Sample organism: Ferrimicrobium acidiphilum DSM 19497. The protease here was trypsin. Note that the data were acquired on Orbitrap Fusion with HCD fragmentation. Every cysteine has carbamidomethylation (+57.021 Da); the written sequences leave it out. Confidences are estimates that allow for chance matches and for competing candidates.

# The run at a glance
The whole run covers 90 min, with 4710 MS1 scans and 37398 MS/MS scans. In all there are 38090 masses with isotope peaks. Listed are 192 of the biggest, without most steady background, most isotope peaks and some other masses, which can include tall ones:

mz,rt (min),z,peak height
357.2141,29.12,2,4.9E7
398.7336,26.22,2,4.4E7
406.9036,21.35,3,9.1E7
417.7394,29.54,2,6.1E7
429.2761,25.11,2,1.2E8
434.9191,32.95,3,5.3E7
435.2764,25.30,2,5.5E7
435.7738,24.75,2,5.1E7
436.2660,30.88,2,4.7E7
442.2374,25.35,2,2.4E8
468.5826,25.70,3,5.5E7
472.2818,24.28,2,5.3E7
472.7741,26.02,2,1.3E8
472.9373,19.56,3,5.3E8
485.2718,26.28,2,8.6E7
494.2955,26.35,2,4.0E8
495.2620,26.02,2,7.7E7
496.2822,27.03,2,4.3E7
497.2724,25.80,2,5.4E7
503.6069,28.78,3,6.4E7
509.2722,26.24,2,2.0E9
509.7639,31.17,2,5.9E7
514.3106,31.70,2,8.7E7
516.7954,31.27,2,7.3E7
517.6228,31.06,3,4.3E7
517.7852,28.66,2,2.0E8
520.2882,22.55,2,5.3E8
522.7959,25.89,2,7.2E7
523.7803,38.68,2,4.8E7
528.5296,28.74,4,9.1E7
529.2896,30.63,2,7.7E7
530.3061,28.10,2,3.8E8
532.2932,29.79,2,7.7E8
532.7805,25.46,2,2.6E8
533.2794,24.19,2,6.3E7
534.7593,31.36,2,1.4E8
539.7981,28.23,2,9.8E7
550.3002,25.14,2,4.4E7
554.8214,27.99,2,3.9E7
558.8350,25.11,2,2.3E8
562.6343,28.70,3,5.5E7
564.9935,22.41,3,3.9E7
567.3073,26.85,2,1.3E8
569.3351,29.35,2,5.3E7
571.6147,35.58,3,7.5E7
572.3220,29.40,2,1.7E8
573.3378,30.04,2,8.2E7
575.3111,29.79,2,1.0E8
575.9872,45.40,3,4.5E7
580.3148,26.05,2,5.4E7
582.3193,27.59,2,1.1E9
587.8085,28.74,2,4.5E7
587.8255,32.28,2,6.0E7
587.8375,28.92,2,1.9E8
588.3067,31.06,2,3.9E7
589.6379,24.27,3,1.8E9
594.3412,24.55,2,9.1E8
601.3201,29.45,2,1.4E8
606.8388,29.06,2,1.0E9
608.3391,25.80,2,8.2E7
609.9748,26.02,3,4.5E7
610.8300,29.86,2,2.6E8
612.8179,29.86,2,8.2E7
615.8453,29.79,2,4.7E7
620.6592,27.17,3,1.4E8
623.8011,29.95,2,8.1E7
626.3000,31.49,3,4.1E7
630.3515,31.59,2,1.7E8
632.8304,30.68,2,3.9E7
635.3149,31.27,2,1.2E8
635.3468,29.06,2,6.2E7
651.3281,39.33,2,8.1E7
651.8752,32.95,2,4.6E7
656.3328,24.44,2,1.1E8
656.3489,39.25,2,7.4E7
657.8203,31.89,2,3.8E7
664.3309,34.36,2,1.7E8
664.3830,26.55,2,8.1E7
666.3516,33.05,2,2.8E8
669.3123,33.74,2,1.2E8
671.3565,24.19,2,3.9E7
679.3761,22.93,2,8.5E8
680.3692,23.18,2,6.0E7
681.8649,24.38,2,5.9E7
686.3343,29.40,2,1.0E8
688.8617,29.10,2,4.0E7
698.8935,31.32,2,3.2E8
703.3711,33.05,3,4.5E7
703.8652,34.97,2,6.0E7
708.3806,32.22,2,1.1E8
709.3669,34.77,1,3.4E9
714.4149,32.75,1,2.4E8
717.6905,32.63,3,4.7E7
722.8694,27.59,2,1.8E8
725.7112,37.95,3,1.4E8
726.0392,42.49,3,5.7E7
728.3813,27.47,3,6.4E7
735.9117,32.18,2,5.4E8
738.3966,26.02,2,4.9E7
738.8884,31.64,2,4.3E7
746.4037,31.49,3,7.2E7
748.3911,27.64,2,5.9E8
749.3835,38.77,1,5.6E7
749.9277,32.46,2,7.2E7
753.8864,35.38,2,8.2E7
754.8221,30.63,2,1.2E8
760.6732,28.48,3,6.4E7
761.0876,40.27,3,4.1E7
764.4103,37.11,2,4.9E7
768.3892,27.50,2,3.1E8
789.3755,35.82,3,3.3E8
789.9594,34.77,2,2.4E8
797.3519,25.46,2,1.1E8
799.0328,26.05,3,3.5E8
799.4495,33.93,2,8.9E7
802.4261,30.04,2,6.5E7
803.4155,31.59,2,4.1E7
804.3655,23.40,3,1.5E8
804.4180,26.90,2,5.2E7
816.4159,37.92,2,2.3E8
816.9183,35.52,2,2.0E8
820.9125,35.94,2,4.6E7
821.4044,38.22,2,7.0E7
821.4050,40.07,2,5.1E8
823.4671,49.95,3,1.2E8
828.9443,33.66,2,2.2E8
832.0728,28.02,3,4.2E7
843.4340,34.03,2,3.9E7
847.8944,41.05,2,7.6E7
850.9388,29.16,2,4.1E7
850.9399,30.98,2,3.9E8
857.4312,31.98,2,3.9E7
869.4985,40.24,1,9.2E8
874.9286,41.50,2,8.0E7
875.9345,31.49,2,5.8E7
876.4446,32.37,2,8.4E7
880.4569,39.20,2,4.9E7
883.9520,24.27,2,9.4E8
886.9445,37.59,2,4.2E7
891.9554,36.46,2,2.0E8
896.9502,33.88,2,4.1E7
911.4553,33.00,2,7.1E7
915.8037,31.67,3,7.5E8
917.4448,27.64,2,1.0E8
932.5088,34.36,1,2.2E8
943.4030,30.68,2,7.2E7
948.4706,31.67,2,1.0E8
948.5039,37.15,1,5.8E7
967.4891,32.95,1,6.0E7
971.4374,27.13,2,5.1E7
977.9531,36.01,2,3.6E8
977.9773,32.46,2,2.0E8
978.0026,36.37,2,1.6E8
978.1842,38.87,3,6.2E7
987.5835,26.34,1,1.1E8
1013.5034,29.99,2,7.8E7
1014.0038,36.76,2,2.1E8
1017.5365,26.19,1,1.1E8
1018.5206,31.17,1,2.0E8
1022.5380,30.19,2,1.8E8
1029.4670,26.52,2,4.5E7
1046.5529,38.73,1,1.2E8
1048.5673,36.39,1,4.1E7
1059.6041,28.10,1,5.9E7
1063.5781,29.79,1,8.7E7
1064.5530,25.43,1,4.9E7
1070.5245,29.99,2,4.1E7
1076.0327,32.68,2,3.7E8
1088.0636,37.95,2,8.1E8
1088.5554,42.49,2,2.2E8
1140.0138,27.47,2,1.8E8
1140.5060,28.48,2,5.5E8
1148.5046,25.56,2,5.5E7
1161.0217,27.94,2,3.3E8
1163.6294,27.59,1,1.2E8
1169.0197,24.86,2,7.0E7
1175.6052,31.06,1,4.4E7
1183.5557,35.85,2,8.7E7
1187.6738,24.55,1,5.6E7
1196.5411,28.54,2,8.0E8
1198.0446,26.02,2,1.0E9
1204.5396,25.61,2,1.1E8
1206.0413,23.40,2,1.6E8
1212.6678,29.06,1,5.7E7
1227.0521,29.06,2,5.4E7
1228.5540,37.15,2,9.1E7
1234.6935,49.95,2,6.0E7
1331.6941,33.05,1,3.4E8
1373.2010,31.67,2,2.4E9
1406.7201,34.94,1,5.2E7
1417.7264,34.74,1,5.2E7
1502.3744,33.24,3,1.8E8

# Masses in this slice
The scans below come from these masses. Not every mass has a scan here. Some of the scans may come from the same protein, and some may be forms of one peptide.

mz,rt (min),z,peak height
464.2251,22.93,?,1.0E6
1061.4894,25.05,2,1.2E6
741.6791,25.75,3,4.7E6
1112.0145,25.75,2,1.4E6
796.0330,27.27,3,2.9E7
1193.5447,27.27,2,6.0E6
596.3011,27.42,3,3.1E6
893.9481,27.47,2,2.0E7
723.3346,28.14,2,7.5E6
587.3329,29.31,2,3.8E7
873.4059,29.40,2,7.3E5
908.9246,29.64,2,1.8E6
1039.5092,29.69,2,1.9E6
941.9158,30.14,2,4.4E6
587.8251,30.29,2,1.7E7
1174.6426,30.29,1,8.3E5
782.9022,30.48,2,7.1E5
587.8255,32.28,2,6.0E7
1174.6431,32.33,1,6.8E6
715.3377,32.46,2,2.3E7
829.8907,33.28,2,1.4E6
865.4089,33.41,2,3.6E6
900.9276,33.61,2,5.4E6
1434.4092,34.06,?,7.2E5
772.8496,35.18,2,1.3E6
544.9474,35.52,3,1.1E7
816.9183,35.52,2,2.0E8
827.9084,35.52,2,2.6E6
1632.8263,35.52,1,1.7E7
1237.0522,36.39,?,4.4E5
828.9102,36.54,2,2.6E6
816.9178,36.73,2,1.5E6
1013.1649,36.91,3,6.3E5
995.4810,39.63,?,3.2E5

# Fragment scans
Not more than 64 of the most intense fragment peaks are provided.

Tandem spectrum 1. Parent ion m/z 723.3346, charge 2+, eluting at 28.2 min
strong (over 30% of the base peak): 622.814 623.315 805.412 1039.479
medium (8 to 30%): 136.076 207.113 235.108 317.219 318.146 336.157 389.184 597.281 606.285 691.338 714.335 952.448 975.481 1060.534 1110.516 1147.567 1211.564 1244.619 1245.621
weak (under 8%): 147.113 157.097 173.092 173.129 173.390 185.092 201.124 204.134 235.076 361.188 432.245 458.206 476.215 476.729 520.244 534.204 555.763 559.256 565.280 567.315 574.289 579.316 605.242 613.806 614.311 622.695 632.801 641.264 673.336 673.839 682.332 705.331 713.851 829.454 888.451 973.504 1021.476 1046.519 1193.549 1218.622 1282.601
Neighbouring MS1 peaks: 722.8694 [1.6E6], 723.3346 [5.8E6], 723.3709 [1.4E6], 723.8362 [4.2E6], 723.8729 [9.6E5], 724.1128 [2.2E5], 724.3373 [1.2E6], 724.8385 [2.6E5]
Peak identities:
y1: 147.11
y3: 317.22
y4: 432.25
y5: 579.32
y7: 805.41
y8: 952.45
y8^2: 476.73
y9: 1039.48
y9^2: 520.24
y10: 1110.52
y10^2: 555.76
y11: 1211.56
y11^2: 606.29
y12: 1282.60
b2: 235.11
b3: 336.16
b6: 641.26
y6-NH3: 691.34
y8-CH4SO: 888.45
y9-CH4SO: 975.48
y9-H2O: 1021.48
y10-CH4SO: 1046.52
y11-CH4SO: 1147.57
y11-H2O: 1193.55
y11-CH4SO^2: 574.29
y11-H2O^2: 597.28
y12-H2O^2: 632.80
b3-H2O: 318.15
b4-H2O: 389.18
b5-H2O: 476.22
a2: 207.11
prec-H2O^2: 714.34
internal AT: 173.09
internal SM[Oxidation]: 235.08
imm Y: 136.08
Candidate: YATASM[Oxidation]PEFDGLK (secure, 99%)

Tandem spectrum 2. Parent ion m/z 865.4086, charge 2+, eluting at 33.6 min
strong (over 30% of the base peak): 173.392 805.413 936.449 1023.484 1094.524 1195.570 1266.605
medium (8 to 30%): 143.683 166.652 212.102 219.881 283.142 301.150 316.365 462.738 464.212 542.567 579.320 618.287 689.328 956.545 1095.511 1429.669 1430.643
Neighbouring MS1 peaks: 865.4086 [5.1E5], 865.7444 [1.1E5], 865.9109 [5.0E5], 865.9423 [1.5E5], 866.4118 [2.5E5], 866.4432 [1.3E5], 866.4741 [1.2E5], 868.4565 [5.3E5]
Peak identities:
y5: 579.32
y7: 805.41
y8: 936.45
y9: 1023.48
y10: 1094.52
y11: 1195.57
y12: 1266.61
y13: 1429.67
b4: 301.15
b5: 464.21
b3-H2O: 212.10
b4-H2O: 283.14
b7-H2O: 618.29
b8-H2O: 689.33
Candidate: ATGAYATASMPEFDGLK (secure, 99%)

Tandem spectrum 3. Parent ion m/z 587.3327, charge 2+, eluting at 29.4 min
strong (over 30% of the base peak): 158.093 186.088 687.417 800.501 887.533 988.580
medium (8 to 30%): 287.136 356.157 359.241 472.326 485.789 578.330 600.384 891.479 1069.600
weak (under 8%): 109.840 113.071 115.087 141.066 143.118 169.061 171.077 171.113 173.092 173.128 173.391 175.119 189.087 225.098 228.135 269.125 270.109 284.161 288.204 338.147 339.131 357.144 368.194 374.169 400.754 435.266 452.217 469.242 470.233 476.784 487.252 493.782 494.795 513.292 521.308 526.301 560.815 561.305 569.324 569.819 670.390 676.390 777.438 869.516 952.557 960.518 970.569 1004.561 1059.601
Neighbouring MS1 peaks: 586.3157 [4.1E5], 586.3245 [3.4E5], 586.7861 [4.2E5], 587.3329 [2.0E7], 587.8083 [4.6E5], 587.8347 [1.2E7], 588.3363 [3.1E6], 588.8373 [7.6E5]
Peak identities:
y1: 175.12
y2: 288.20
y3: 359.24
y4: 472.33
y5: 600.38
y6: 687.42
y7: 800.50
y7^2: 400.75
y8: 887.53
y9: 988.58
y9^2: 494.80
b2: 186.09
b3: 287.14
b4: 374.17
b5: 487.25
y6-NH3: 670.39
y8-H2O: 869.52
y8-H2O^2: 435.27
y9-H2O: 970.57
y9-H2O^2: 485.79
y10-H2O^2: 521.31
b2-NH3: 169.06
b3-H2O: 269.13
b3-NH3: 270.11
b4-H2O: 356.16
b4-NH3: 357.14
b5-H2O: 469.24
a2: 158.09
prec-H2O^2: 578.33
internal TS-H2O: 171.08
internal AT: 173.09
internal TS: 189.09
Candidate: NATSLSQLALR (secure, 99%)
Another precursor seems to contribute: AVINTTSDLLK (2+, m/z 587.84): b2 171.11, y6 676.39, y7 777.44, y8 891.48, y9 1004.56

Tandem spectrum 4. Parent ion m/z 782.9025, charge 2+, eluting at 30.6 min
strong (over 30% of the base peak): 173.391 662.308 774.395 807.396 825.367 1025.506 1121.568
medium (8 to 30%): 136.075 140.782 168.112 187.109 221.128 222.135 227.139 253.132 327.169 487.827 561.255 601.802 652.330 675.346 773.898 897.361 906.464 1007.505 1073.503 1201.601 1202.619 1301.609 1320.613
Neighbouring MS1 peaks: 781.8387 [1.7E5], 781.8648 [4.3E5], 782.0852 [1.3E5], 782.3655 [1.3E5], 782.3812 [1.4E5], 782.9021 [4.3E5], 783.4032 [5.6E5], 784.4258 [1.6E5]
Peak identities:
y7: 807.40
y8: 906.46
y9: 1007.51
y10: 1121.57
b2: 187.11
y6-NH3: 675.35
y12-H2O^2: 652.33
prec-H2O^2: 773.90
prec-NH3^2: 774.40
Candidate: VSGSLNTVDGNFKIN (probable, 90%)

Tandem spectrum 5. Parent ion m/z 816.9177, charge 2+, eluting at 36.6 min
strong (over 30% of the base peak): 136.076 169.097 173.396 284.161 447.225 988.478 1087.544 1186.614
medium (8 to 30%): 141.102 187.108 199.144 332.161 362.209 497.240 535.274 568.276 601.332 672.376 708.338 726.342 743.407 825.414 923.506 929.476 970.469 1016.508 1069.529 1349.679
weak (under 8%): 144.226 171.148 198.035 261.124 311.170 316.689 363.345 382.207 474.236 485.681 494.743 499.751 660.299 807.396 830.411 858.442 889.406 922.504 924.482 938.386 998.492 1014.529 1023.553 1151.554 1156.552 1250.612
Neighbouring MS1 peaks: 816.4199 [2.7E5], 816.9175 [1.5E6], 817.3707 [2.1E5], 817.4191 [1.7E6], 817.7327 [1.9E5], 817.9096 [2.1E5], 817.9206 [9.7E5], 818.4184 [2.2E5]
Peak identities:
y2: 187.11
y3: 284.16
y4: 447.23
b2: 199.14
b3: 362.21
b6: 601.33
b7: 672.38
b8: 743.41
b9: 858.44
b10: 929.48
b11: 1016.51
b12: 1087.54
b13: 1186.61
b14: 1349.68
y2-H2O: 169.10
b11-H2O: 998.49
b12-H2O: 1069.53
a2: 171.15
internal YP: 261.12
internal PAAA: 311.17
internal YPA: 332.16
internal PAAAA: 382.21
internal PAAAAD: 497.24
imm Y: 136.08
Candidate: VVYPAAAADASAVYPAP (secure, 99%)

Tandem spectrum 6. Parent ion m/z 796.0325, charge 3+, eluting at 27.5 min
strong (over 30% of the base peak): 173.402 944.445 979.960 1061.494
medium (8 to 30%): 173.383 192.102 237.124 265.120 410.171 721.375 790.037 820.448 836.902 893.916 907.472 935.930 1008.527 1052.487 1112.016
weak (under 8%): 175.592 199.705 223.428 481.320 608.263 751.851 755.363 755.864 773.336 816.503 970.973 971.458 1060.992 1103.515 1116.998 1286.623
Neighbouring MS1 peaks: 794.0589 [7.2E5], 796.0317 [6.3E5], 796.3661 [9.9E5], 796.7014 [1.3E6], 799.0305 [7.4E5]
Peak identities:
y7: 721.38
y8: 820.45
y9: 907.47
y10: 1008.53
y14^2: 755.36
y15^2: 836.90
y16^2: 893.92
y17^2: 944.45
y18^2: 979.96
y19^2: 1061.49
y20^2: 1112.02
b2: 265.12
b10^2: 608.26
y17-NH3^2: 935.93
y18-NH3^2: 971.46
y19-H2O^2: 1052.49
y20-NH3^2: 1103.52
b3-H2O: 410.17
a2: 237.12
prec-H2O^3: 790.04
y14^2 isotope: 755.86
Candidate: YTYATNYSHNYTSVSEGLTSK (secure, 99%)

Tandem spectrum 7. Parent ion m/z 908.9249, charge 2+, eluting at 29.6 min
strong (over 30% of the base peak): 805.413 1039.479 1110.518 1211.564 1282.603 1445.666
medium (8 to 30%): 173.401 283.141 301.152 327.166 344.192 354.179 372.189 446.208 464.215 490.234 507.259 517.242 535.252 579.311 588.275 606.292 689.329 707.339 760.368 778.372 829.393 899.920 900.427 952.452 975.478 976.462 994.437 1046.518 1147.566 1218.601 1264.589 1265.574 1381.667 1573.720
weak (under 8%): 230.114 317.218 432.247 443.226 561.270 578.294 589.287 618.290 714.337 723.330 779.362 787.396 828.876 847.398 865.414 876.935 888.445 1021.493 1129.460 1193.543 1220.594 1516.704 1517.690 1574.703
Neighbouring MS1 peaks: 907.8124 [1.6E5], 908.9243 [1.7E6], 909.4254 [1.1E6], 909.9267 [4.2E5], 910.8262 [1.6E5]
Relative to scan 1, the neutral mass is about 371.18 Da heavier. The peaks in common include scan 1's y4, y5, y7, y8, y9, y10, y11 and y12. Moved by the same mass: that scan's b2 to 606.29 (b7 here), b3 to 707.34 (b8 here).
Peak identities:
y3: 317.22
y4: 432.25
y5: 579.31
y7: 805.41
y8: 952.45
y9: 1039.48
y10: 1110.52
y11: 1211.56
y12: 1282.60
y13: 1445.67
y13^2: 723.33
y14: 1516.70
y15: 1573.72
b4: 301.15
b5: 372.19
b6: 535.25
b7: 606.29
b8: 707.34
b9: 778.37
b10: 865.41
y7-H2O: 787.40
y8-CH4SO: 888.45
y9-CH4SO: 975.48
y10-CH4SO: 1046.52
y11-CH4SO: 1147.57
y11-H2O: 1193.54
y12-CH4SO: 1218.60
y12-H2O: 1264.59
y12-NH3: 1265.57
y13-CH4SO: 1381.67
y13-H2O^2: 714.34
y16-H2O^2: 828.88
b4-H2O: 283.14
b5-H2O: 354.18
b6-H2O: 517.24
b7-H2O: 588.28
b8-H2O: 689.33
b9-H2O: 760.37
b10-H2O: 847.40
b11-H2O: 994.44
a5: 344.19
a6: 507.26
a7: 578.29
prec-H2O^2: 899.92
internal ATG: 230.11
prec-H2O^2 isotope: 900.43
Candidate: AATGAYATASM[Oxidation]PEFDGLK (secure, 99%)

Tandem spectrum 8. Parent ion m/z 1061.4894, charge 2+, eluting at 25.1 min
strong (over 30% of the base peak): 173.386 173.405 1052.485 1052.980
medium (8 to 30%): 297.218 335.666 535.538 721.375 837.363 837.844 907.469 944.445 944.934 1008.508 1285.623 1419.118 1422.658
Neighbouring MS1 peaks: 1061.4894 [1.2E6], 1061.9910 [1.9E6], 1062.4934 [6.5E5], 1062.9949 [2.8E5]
Relative to scan 6, this peptide measures about 264.11 Da lighter. Shared peaks include scan 6's y7, y9, y10 and y17^2.
Peak identities:
y7: 721.38
y9: 907.47
y10: 1008.51
y12: 1285.62
y13: 1422.66
y17^2: 944.45
b7: 837.36
b15^2: 837.84
b17^2: 944.93
prec-H2O^2: 1052.49
prec-NH3^2: 1052.98
Candidate: YATNYSHNYTSVSEGLTSK (probable, 90%)

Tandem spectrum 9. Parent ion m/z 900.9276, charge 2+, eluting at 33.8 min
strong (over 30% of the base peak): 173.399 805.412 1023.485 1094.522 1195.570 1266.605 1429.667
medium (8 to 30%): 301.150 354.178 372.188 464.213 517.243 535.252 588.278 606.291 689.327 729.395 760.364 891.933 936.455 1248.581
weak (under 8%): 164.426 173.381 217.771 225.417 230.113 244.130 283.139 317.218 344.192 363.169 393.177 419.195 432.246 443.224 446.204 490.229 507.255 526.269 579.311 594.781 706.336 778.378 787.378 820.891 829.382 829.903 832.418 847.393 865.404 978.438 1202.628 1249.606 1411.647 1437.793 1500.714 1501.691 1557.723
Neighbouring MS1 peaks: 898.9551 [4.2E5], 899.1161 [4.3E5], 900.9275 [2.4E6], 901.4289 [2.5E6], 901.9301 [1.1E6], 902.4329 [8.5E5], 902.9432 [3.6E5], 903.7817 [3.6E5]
Relative to scan 7, the neutral mass is about 15.99 Da lighter. Shared peaks include scan 7's b6, b7, b9, b10, y3, y4, y5 and y7. Moved by the same mass: scan 7's y8 to 936.46, y9 to 1023.49, y10 to 1094.52, y11 to 1195.57, y12 to 1266.61.
Peak identities:
y3: 317.22
y4: 432.25
y5: 579.31
y7: 805.41
y8: 936.46
y9: 1023.49
y10: 1094.52
y11: 1195.57
y12: 1266.61
y13: 1429.67
y14: 1500.71
y15: 1557.72
y16^2: 829.90
b3: 244.13
b4: 301.15
b5: 372.19
b6: 535.25
b7: 606.29
b9: 778.38
b10: 865.40
y12-H2O: 1248.58
y13-H2O: 1411.65
y13-H2O^2: 706.34
y16-H2O^2: 820.89
b4-H2O: 283.14
b5-H2O: 354.18
b6-H2O: 517.24
b7-H2O: 588.28
b8-H2O: 689.33
b9-H2O: 760.36
b10-H2O: 847.39
b11-H2O: 978.44
a5: 344.19
a6: 507.26
prec-H2O^2: 891.93
internal ATG: 230.11
internal GAYA: 363.17
internal TGAY: 393.18
Candidate: AATGAYATASMPEFDGLK (secure, 99%)

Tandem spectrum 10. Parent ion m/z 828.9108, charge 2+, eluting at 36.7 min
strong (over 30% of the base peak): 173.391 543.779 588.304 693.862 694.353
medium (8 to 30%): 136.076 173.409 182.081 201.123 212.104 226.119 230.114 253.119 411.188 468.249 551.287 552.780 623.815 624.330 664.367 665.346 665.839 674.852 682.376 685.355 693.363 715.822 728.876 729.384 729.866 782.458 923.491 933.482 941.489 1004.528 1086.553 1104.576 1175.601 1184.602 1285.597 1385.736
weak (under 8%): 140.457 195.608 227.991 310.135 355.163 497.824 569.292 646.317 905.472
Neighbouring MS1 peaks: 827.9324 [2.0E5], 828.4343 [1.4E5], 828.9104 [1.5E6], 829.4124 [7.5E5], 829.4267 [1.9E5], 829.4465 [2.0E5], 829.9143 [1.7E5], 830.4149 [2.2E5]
Peak identities:
y1: 182.08
y2: 253.12
y3: 310.14
y4: 411.19
b4: 355.16
b5: 468.25
b6: 569.29
b7: 682.38
b10: 941.49
b11: 1104.58
b12: 1175.60
b6-H2O: 551.29
b7-H2O: 664.37
b10-H2O: 923.49
b11-H2O: 1086.55
internal ATG-H2O: 212.10
internal ATG: 230.11
imm Y: 136.08
Candidate: APADITIGTTYAATGAY (secure, 99%)

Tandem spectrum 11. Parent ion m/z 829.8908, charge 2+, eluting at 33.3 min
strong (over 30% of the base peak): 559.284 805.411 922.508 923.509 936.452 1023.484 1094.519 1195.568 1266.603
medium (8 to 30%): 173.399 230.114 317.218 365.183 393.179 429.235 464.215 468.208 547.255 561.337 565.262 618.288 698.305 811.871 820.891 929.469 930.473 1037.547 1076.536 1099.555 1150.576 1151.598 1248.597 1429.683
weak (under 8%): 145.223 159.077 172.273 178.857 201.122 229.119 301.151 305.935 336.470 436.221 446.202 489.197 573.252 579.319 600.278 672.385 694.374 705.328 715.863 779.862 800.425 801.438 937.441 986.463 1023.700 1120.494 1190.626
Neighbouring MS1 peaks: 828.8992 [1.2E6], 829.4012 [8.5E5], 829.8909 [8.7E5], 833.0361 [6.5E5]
Relative to scan 2, the neutral mass is about 71.04 Da lighter. Recurring here: that scan's y5, y7, y8, y9, y10, y11 and y12. Moved by the same mass: scan 2's b4 to 230.11 (b3 here), b5 to 393.18 (b4 here).
Peak identities:
y3: 317.22
y5: 579.32
y7: 805.41
y8: 936.45
y9: 1023.48
y10: 1094.52
y11: 1195.57
y12: 1266.60
b2: 159.08
b3: 230.11
b4: 393.18
b5: 464.22
b6: 565.26
y12-H2O: 1248.60
b5-H2O: 446.20
b6-H2O: 547.26
b7-H2O: 618.29
b8-H2O: 705.33
a4: 365.18
a5: 436.22
prec-H2O^2: 820.89
internal PEFD: 489.20
Candidate: TGAYATASMPEFDGLK (secure, 99%)

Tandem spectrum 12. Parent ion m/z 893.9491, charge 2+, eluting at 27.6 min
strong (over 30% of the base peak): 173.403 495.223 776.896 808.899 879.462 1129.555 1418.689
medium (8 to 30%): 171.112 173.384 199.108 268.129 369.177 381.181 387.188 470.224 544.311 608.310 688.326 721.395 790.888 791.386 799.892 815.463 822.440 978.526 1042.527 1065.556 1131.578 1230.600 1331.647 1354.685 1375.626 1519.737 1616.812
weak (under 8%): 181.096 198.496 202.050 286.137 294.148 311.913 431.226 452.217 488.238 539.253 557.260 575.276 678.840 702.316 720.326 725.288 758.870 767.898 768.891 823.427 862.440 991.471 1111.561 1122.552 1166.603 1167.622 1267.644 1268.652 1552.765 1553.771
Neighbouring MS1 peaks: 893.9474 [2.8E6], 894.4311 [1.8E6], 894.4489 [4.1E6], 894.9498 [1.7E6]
Peak identities:
y2: 294.15
y3: 381.18
y4: 495.22
y5: 608.31
y6: 721.40
y7: 822.44
y8: 879.46
y9: 1042.53
y10: 1129.56
y11: 1230.60
y12: 1331.65
y13: 1418.69
y14: 1519.74
y15: 1616.81
y15^2: 808.90
b2: 171.11
y5-CH4SO: 544.31
y8-CH4SO: 815.46
y8-NH3: 862.44
y8-H2O^2: 431.23
y9-CH4SO: 978.53
y10-CH4SO: 1065.56
y10-H2O: 1111.56
y11-CH4SO: 1166.60
y13-CH4SO: 1354.69
y15-CH4SO^2: 776.90
y15-H2O^2: 799.89
internal PT-H2O: 181.10
internal PT: 199.11
internal PTS-H2O: 268.13
internal PTS: 286.14
internal PTST: 387.19
internal PTSTT: 488.24
Candidate: AVPTSTTSYGTIINSM[Oxidation]K (secure, 99%)

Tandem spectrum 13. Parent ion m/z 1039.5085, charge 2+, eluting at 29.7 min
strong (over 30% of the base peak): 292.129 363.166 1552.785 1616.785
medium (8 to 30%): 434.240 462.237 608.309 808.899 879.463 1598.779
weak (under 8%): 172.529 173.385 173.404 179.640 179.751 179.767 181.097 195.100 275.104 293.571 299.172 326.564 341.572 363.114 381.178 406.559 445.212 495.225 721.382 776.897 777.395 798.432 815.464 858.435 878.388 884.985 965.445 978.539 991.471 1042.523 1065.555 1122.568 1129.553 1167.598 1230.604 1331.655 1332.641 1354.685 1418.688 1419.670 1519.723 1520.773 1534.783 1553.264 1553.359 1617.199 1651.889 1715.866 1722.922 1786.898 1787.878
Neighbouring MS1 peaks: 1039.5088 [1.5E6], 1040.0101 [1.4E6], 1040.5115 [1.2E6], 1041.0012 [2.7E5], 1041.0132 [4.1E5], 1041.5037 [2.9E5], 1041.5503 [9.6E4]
Against scan 12, this peptide measures about 291.12 Da heavier. The peaks in common include scan 12's y9, y10, y11, y12, y13, y14, y15 and y15^2. Shifted by that mass: that scan's b2 to 462.24 (b4 here).
Peak identities:
y3: 381.18
y4: 495.23
y5: 608.31
y6: 721.38
y8: 879.46
y9: 1042.52
y10: 1129.55
y11: 1230.60
y12: 1331.66
y13: 1418.69
y14: 1519.72
y15: 1616.79
y15^2: 808.90
y16: 1715.87
y16^2: 858.44
y17: 1786.90
b2: 292.13
b3: 363.17
b4: 462.24
y8-CH4SO: 815.46
y10-CH4SO: 1065.56
y13-CH4SO: 1354.69
y15-CH4SO: 1552.79
y15-H2O: 1598.78
y15-CH4SO^2: 776.90
b2-NH3: 275.10
b4-NH3: 445.21
a4: 434.24
internal QAV: 299.17
y15-CH4SO^2 isotope: 777.40
Candidate: YQAVPTSTTSYGTIINSM[Oxidation]K (secure, 99%)

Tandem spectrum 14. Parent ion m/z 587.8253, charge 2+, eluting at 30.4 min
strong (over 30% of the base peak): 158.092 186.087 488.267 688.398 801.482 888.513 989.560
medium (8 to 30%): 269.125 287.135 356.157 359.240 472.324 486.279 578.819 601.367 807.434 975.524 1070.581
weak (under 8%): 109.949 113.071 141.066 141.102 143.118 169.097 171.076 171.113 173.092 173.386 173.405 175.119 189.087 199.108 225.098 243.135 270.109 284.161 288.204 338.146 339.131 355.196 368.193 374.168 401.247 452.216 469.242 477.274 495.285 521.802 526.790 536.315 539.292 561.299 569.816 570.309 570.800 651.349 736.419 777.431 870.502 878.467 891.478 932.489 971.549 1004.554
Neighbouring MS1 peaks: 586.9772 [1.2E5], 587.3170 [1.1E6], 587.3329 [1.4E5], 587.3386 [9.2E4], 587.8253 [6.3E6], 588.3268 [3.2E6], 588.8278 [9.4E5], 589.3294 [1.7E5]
Against scan 3, the neutral mass is about 0.99 Da heavier. Shared peaks include that scan's b2, b3, b4, y1, y2, y3 and y4. Moved by the same mass, divided by the ion's charge: scan 3's y5 to 601.37, y6 to 688.40, y7 to 801.48, y7^2 to 401.25, y8 to 888.51.
Peak identities:
y1: 175.12
y2: 288.20
y3: 359.24
y4: 472.32
y5: 601.37
y6: 688.40
y7: 801.48
y7^2: 401.25
y8: 888.51
y9: 989.56
y9^2: 495.29
b2: 186.09
b3: 287.14
b4: 374.17
y8-H2O: 870.50
y9-H2O: 971.55
y9-H2O^2: 486.28
y10-H2O^2: 521.80
b3-H2O: 269.13
b3-NH3: 270.11
b4-H2O: 356.16
b5-H2O: 469.24
a2: 158.09
prec-H2O^2: 578.82
internal TS-H2O: 171.08
internal AT: 173.09
internal TS: 189.09
internal Q[Deamidated]L: 243.14
Candidate: NATSLSQ[Deamidated]LALR (secure, 99%)

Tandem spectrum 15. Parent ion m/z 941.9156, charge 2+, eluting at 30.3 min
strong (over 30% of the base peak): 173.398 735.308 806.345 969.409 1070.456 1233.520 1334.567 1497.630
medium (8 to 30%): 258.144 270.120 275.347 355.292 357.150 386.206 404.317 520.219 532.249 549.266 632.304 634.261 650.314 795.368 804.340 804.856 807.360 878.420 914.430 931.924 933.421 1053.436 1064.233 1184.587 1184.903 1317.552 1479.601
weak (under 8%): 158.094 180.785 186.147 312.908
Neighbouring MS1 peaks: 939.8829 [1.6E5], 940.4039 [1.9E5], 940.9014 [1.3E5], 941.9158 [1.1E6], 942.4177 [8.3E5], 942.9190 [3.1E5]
Peak identities:
y2: 270.12
y3: 357.15
y4: 520.22
y5: 634.26
y6: 735.31
y7: 806.35
y8: 969.41
y9: 1070.46
y10: 1233.52
y11: 1334.57
y12: 1497.63
b3: 258.14
b4: 386.21
b5: 549.27
b6: 650.31
b8: 914.43
y9-NH3: 1053.44
y11-NH3: 1317.55
y13-H2O^2: 804.34
b5-NH3: 532.25
b6-H2O: 632.30
b7-H2O: 795.37
Candidate: SGLQYTYTYATNYSHN (secure, 99%)

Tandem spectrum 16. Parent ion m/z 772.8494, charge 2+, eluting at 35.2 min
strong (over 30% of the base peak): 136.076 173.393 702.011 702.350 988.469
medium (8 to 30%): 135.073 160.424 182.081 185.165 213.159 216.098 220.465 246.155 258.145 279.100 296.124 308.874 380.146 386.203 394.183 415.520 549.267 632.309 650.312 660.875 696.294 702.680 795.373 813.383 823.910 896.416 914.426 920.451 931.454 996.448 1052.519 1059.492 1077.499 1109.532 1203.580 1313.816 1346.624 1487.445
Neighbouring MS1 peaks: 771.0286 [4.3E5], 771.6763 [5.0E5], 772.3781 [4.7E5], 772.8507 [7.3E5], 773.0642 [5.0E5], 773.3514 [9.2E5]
Against scan 15, this peptide measures about 338.13 Da lighter. Recurring here: that scan's b3, b4, b5, b6 and b8. Shifted by that mass: that scan's y4 to 182.08 (y1 here), y5 to 296.12 (y2 here), y11 to 996.45 (y8 here).
Peak identities:
y1: 182.08
y2: 296.12
y8: 996.45
b3: 258.15
b4: 386.20
b5: 549.27
b6: 650.31
b7: 813.38
b8: 914.43
b9: 1077.50
y2-NH3: 279.10
y3-NH3: 380.15
b6-H2O: 632.31
b7-H2O: 795.37
b8-H2O: 896.42
b9-H2O: 1059.49
internal TN: 216.10
imm Y: 136.08
Candidate: SGLQYTYTYATNY (secure, 99%)

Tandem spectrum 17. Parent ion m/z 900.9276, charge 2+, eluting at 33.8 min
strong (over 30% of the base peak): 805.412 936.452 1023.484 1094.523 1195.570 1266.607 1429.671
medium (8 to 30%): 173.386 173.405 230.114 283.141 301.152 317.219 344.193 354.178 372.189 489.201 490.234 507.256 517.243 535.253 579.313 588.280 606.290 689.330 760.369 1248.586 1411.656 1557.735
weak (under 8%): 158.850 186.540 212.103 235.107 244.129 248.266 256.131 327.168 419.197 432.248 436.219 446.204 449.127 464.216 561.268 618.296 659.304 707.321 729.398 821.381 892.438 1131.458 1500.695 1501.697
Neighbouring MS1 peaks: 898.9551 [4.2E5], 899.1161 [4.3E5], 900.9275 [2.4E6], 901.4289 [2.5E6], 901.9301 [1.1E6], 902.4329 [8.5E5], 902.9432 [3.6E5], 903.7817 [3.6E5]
Same precursor as scan 9 and at about the same time. Recurring here: scan 9's y8, y9, y10, y11, y12, y13, y14 and y15.
Peak identities:
y3: 317.22
y4: 432.25
y5: 579.31
y7: 805.41
y8: 936.45
y9: 1023.48
y10: 1094.52
y11: 1195.57
y12: 1266.61
y13: 1429.67
y14: 1500.70
y15: 1557.74
b3: 244.13
b4: 301.15
b5: 372.19
b6: 535.25
b7: 606.29
y12-H2O: 1248.59
y13-H2O: 1411.66
y16-NH3^2: 821.38
b4-H2O: 283.14
b5-H2O: 354.18
b6-H2O: 517.24
b7-H2O: 588.28
b8-H2O: 689.33
b9-H2O: 760.37
a5: 344.19
a6: 507.26
internal ATG-H2O: 212.10
internal ATG: 230.11
internal AY: 235.11
internal PEFD: 489.20
internal PEFDGL: 659.30
y14 isotope: 1501.70
Candidate: AATGAYATASMPEFDGLK (secure, 99%)

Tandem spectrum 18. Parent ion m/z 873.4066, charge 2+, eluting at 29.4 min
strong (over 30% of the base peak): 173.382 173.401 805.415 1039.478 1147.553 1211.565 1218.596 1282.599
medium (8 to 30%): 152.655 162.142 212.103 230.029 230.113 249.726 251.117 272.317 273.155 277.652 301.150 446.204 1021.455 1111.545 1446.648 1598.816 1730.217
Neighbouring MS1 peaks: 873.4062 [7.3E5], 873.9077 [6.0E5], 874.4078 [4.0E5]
Against scan 2, the neutral mass is about 16.00 Da heavier. Shared peaks include that scan's b4 and y7. Moved by the same mass: scan 2's y9 to 1039.48, y11 to 1211.57, y12 to 1282.60.
Peak identities:
y7: 805.42
y9: 1039.48
y11: 1211.57
y12: 1282.60
b3: 230.11
b4: 301.15
y9-H2O: 1021.46
y12-CH4SO: 1218.60
b3-H2O: 212.10
b5-H2O: 446.20
a4: 273.16
Candidate: ATGAYATASM[Oxidation]PEFDGLK (probable, 90%)

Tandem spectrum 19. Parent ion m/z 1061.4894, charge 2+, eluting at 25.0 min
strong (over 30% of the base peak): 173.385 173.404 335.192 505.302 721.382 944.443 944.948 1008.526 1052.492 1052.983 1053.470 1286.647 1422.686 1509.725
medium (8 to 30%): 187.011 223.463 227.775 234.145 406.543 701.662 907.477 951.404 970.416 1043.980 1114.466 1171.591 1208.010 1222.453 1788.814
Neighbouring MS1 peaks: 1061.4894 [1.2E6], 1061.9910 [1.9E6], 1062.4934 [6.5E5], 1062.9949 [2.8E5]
The same precursor as scan 8 and at about the same time. Recurring here: that scan's y7, y9, y10, y13 and y17^2.
Peak identities:
y2: 234.15
y3: 335.19
y5: 505.30
y7: 721.38
y9: 907.48
y10: 1008.53
y11: 1171.59
y13: 1422.69
y14: 1509.73
y17^2: 944.44
b8: 951.40
b9: 1114.47
prec-H2O^2: 1052.49
prec-NH3^2: 1052.98
y17^2 isotope: 944.95
Candidate: YATNYSHNYTSVSEGLTSK (secure, 99%)

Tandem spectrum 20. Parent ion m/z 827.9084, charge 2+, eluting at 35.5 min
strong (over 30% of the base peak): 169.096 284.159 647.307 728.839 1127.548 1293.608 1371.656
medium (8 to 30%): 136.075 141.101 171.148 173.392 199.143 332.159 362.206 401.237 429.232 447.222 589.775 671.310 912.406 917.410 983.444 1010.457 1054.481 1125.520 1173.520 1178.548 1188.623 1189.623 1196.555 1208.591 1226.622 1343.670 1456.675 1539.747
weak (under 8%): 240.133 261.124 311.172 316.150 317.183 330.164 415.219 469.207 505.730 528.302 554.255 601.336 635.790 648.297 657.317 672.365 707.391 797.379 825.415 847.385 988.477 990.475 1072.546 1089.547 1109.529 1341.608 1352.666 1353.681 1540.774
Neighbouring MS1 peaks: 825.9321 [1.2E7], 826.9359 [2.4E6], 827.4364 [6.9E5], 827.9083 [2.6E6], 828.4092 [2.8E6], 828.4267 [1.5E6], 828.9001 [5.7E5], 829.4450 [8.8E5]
Relative to scan 5, this peptide measures about 21.98 Da heavier. Shared peaks include that scan's b2, b3, b6, b7, y3 and y4. Shifted by that mass: scan 5's b12 to 1109.53, b13 to 1208.59, b14 to 1371.66.
Peak identities:
y3: 284.16
y4: 447.22
y9: 912.41
y10: 983.44
y11: 1054.48
y12: 1125.52
y13: 1196.56
y14: 1293.61
y15: 1456.68
b2: 199.14
b3: 362.21
b6: 601.34
b7: 672.37
b12: 1109.53
b13: 1208.59
b14: 1371.66
b16: 1539.75
y2-H2O: 169.10
y13-H2O: 1178.55
a2: 171.15
internal PAA: 240.13
internal YP: 261.12
internal PAAA: 311.17
internal YPA: 332.16
imm Y: 136.08
Candidate: VVYPAAAADASAVYPAP and a sodium ion in place of a proton (+21.982 Da), position not fixed by the fragments (probable, 90%)

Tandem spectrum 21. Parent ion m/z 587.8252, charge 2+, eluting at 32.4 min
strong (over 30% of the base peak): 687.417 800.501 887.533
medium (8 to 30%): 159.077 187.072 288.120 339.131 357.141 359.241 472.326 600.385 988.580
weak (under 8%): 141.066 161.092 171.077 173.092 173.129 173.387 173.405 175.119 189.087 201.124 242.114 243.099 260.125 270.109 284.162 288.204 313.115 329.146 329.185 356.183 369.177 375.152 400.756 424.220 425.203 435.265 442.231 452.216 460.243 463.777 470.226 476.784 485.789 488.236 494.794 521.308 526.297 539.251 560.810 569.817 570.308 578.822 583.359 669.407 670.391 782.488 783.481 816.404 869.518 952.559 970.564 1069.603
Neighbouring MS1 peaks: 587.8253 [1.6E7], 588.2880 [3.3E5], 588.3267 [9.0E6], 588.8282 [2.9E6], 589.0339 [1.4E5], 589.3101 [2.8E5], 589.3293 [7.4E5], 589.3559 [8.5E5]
The same precursor as scan 14, but 2 min later. A modification may sit on another residue here, which would move the fragments between the two sites. Recurring here: that scan's y1, y2, y3 and y4.
Peak identities:
y1: 175.12
y2: 288.20
y3: 359.24
y4: 472.33
y5: 600.39
y6: 687.42
y7: 800.50
y7^2: 400.76
y8: 887.53
y9: 988.58
y9^2: 494.79
b2: 187.07
b3: 288.12
b4: 375.15
b5: 488.24
y5-NH3: 583.36
y6-H2O: 669.41
y6-NH3: 670.39
y7-H2O: 782.49
y7-NH3: 783.48
y8-H2O: 869.52
y8-H2O^2: 435.27
y9-H2O: 970.56
y9-H2O^2: 485.79
y10-H2O^2: 521.31
b3-H2O: 270.11
b4-H2O: 357.14
b5-H2O: 470.23
a2: 159.08
a3: 260.13
a5: 460.24
prec-H2O^2: 578.82
internal TS-CO: 161.09
internal TS-H2O: 171.08
internal AT: 173.09
internal SL-CO: 173.13
internal TS: 189.09
internal SL: 201.12
internal LSQ: 329.19
Candidate: N[Deamidated]ATSLSQLALR (secure, 99%)

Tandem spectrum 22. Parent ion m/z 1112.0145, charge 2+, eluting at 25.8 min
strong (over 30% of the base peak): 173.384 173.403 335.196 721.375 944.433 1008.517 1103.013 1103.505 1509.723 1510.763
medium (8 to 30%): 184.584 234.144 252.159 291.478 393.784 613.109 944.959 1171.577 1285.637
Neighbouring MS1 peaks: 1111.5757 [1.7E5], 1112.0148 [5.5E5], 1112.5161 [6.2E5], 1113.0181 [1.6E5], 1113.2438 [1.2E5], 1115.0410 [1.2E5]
Compared with scan 8, the neutral mass is about 101.05 Da heavier. Recurring here: that scan's y7, y10, y12 and y17^2.
Peak identities:
y2: 234.14
y3: 335.20
y7: 721.38
y10: 1008.52
y11: 1171.58
y12: 1285.64
y14: 1509.72
y17^2: 944.43
prec-H2O^2: 1103.01
prec-NH3^2: 1103.51
Candidate: TYATNYSHNYTSVSEGLTSK (probable, 90%)

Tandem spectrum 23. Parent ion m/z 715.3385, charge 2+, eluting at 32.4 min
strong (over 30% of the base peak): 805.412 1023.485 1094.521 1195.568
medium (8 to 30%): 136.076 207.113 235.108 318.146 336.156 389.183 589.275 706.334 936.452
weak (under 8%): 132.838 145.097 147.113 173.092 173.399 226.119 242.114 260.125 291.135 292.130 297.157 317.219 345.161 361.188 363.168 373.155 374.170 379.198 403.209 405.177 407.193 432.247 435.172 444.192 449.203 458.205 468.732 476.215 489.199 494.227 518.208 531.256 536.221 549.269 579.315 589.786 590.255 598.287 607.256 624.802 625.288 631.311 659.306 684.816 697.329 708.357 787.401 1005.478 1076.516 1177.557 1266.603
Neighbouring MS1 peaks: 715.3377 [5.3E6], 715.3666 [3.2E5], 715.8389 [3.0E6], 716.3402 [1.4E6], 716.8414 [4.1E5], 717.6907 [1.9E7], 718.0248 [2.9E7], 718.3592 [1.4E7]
Compared with scan 1, the neutral mass is about 15.99 Da lighter. The peaks in common include that scan's b2, b3, y1, y3, y4, y5 and y7. Moved by the same mass, divided by the ion's charge: that scan's y8 to 936.45, y8^2 to 468.73, y9 to 1023.49, y10 to 1094.52, y11 to 1195.57.
Peak identities:
y1: 147.11
y3: 317.22
y4: 432.25
y5: 579.32
y6: 708.36
y7: 805.41
y7^2: 403.21
y8: 936.45
y8^2: 468.73
y9: 1023.49
y10: 1094.52
y11: 1195.57
y11^2: 598.29
y12: 1266.60
b2: 235.11
b3: 336.16
b4: 407.19
b5: 494.23
y7-H2O: 787.40
y9-H2O: 1005.48
y10-H2O: 1076.52
y11-H2O: 1177.56
y12-H2O^2: 624.80
y12-NH3^2: 625.29
b3-H2O: 318.15
b4-H2O: 389.18
b5-H2O: 476.22
b6-H2O: 607.26
a2: 207.11
a4: 379.20
prec-H2O^2: 706.33
internal AT-CO: 145.10
internal AT: 173.09
internal TAS-H2O: 242.11
internal TAS: 260.13
internal PEF: 374.17
internal PEFD: 489.20
internal PEFDGL: 659.31
imm Y: 136.08
Candidate: YATASMPEFDGLK (secure, 99%)

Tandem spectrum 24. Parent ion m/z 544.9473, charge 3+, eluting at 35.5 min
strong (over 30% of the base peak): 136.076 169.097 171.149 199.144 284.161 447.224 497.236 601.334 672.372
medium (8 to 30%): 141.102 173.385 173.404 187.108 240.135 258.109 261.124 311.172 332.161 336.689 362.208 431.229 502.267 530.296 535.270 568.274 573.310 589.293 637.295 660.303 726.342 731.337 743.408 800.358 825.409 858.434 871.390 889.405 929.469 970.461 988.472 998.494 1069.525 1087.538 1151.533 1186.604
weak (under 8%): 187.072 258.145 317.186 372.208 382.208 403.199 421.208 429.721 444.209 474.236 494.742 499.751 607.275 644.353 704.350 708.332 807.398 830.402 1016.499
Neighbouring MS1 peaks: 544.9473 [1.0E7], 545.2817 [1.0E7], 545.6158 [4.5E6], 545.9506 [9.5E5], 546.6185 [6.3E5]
Same neutral mass as scan 5, at another charge. Recurring here: scan 5's b9, b10, b11, b12, b13, y2, y3 and y4.
Peak identities:
y2: 187.11
y3: 284.16
y4: 447.22
y7: 704.35
b2: 199.14
b3: 362.21
b5: 530.30
b6: 601.33
b7: 672.37
b8: 743.41
b9: 858.43
b10: 929.47
b11: 1016.50
b12: 1087.54
b13: 1186.60
y2-H2O: 169.10
b11-H2O: 998.49
b12-H2O: 1069.53
a2: 171.15
internal AD: 187.07
internal PAA: 240.14
internal AAD: 258.11
internal SAV: 258.15
internal YP: 261.12
internal PAAA: 311.17
internal YPA: 332.16
internal PAAAA: 382.21
internal YPAA: 403.20
internal SAVY: 421.21
internal VYPA: 431.23
internal PAAAAD: 497.24
imm Y: 136.08
Candidate: VVYPAAAADASAVYPAP (secure, 99%)

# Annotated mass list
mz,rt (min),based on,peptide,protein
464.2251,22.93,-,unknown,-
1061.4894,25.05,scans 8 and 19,YATNYSHNYTSVSEGLTSK,livK
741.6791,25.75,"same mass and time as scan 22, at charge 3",TYATNYSHNYTSVSEGLTSK,livK
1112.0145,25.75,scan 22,TYATNYSHNYTSVSEGLTSK,livK
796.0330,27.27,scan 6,YTYATNYSHNYTSVSEGLTSK,livK
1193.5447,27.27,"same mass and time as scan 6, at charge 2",YTYATNYSHNYTSVSEGLTSK,livK
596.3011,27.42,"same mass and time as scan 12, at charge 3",AVPTSTTSYGTIINSM[Oxidation]K,livK
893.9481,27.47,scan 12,AVPTSTTSYGTIINSM[Oxidation]K,livK
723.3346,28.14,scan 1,YATASM[Oxidation]PEFDGLK,livK
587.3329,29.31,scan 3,NATSLSQLALR,livK
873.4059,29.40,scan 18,ATGAYATASM[Oxidation]PEFDGLK,livK
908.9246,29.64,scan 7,AATGAYATASM[Oxidation]PEFDGLK,livK
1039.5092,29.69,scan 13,YQAVPTSTTSYGTIINSM[Oxidation]K,livK
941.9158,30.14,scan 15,SGLQYTYTYATNYSHN,livK
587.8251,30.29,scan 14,NATSLSQ[Deamidated]LALR,livK
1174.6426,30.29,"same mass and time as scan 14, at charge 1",NATSLSQ[Deamidated]LALR,livK
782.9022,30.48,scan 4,VSGSLNTVDGNFKIN,livK
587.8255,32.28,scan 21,N[Deamidated]ATSLSQLALR,livK
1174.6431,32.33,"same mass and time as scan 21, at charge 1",N[Deamidated]ATSLSQLALR,livK
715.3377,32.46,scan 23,YATASMPEFDGLK,livK
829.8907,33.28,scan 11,TGAYATASMPEFDGLK,livK
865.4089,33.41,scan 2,ATGAYATASMPEFDGLK,livK
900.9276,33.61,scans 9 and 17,AATGAYATASMPEFDGLK,livK
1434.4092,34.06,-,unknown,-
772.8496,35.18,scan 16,SGLQYTYTYATNY,livK
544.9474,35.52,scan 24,VVYPAAAADASAVYPAP,livK
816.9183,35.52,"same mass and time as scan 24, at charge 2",VVYPAAAADASAVYPAP,livK
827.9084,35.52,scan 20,"VVYPAAAADASAVYPAP plus a sodium ion in place of a proton (+21.982 Da), site not determined",livK
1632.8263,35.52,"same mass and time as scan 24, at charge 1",VVYPAAAADASAVYPAP,livK
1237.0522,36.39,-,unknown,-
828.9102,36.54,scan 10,APADITIGTTYAATGAY,livK
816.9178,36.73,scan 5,VVYPAAAADASAVYPAP,livK
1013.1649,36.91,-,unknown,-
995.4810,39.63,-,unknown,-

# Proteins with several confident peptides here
- Scans 1, 2, 3, 4, 5, 6, 7, 8, 9, 10, 11, 12, 13, 14, 15, 16, 17, 18, 19, 20, 21, 22, 23 and 24: 15 peptides of Leucine-specific-binding protein (livK, A0A0D8FQH3). These scans cover residues 39-67, 219-237, 289-315, 349-359, 365-379 and 405-421 of its 421 residues.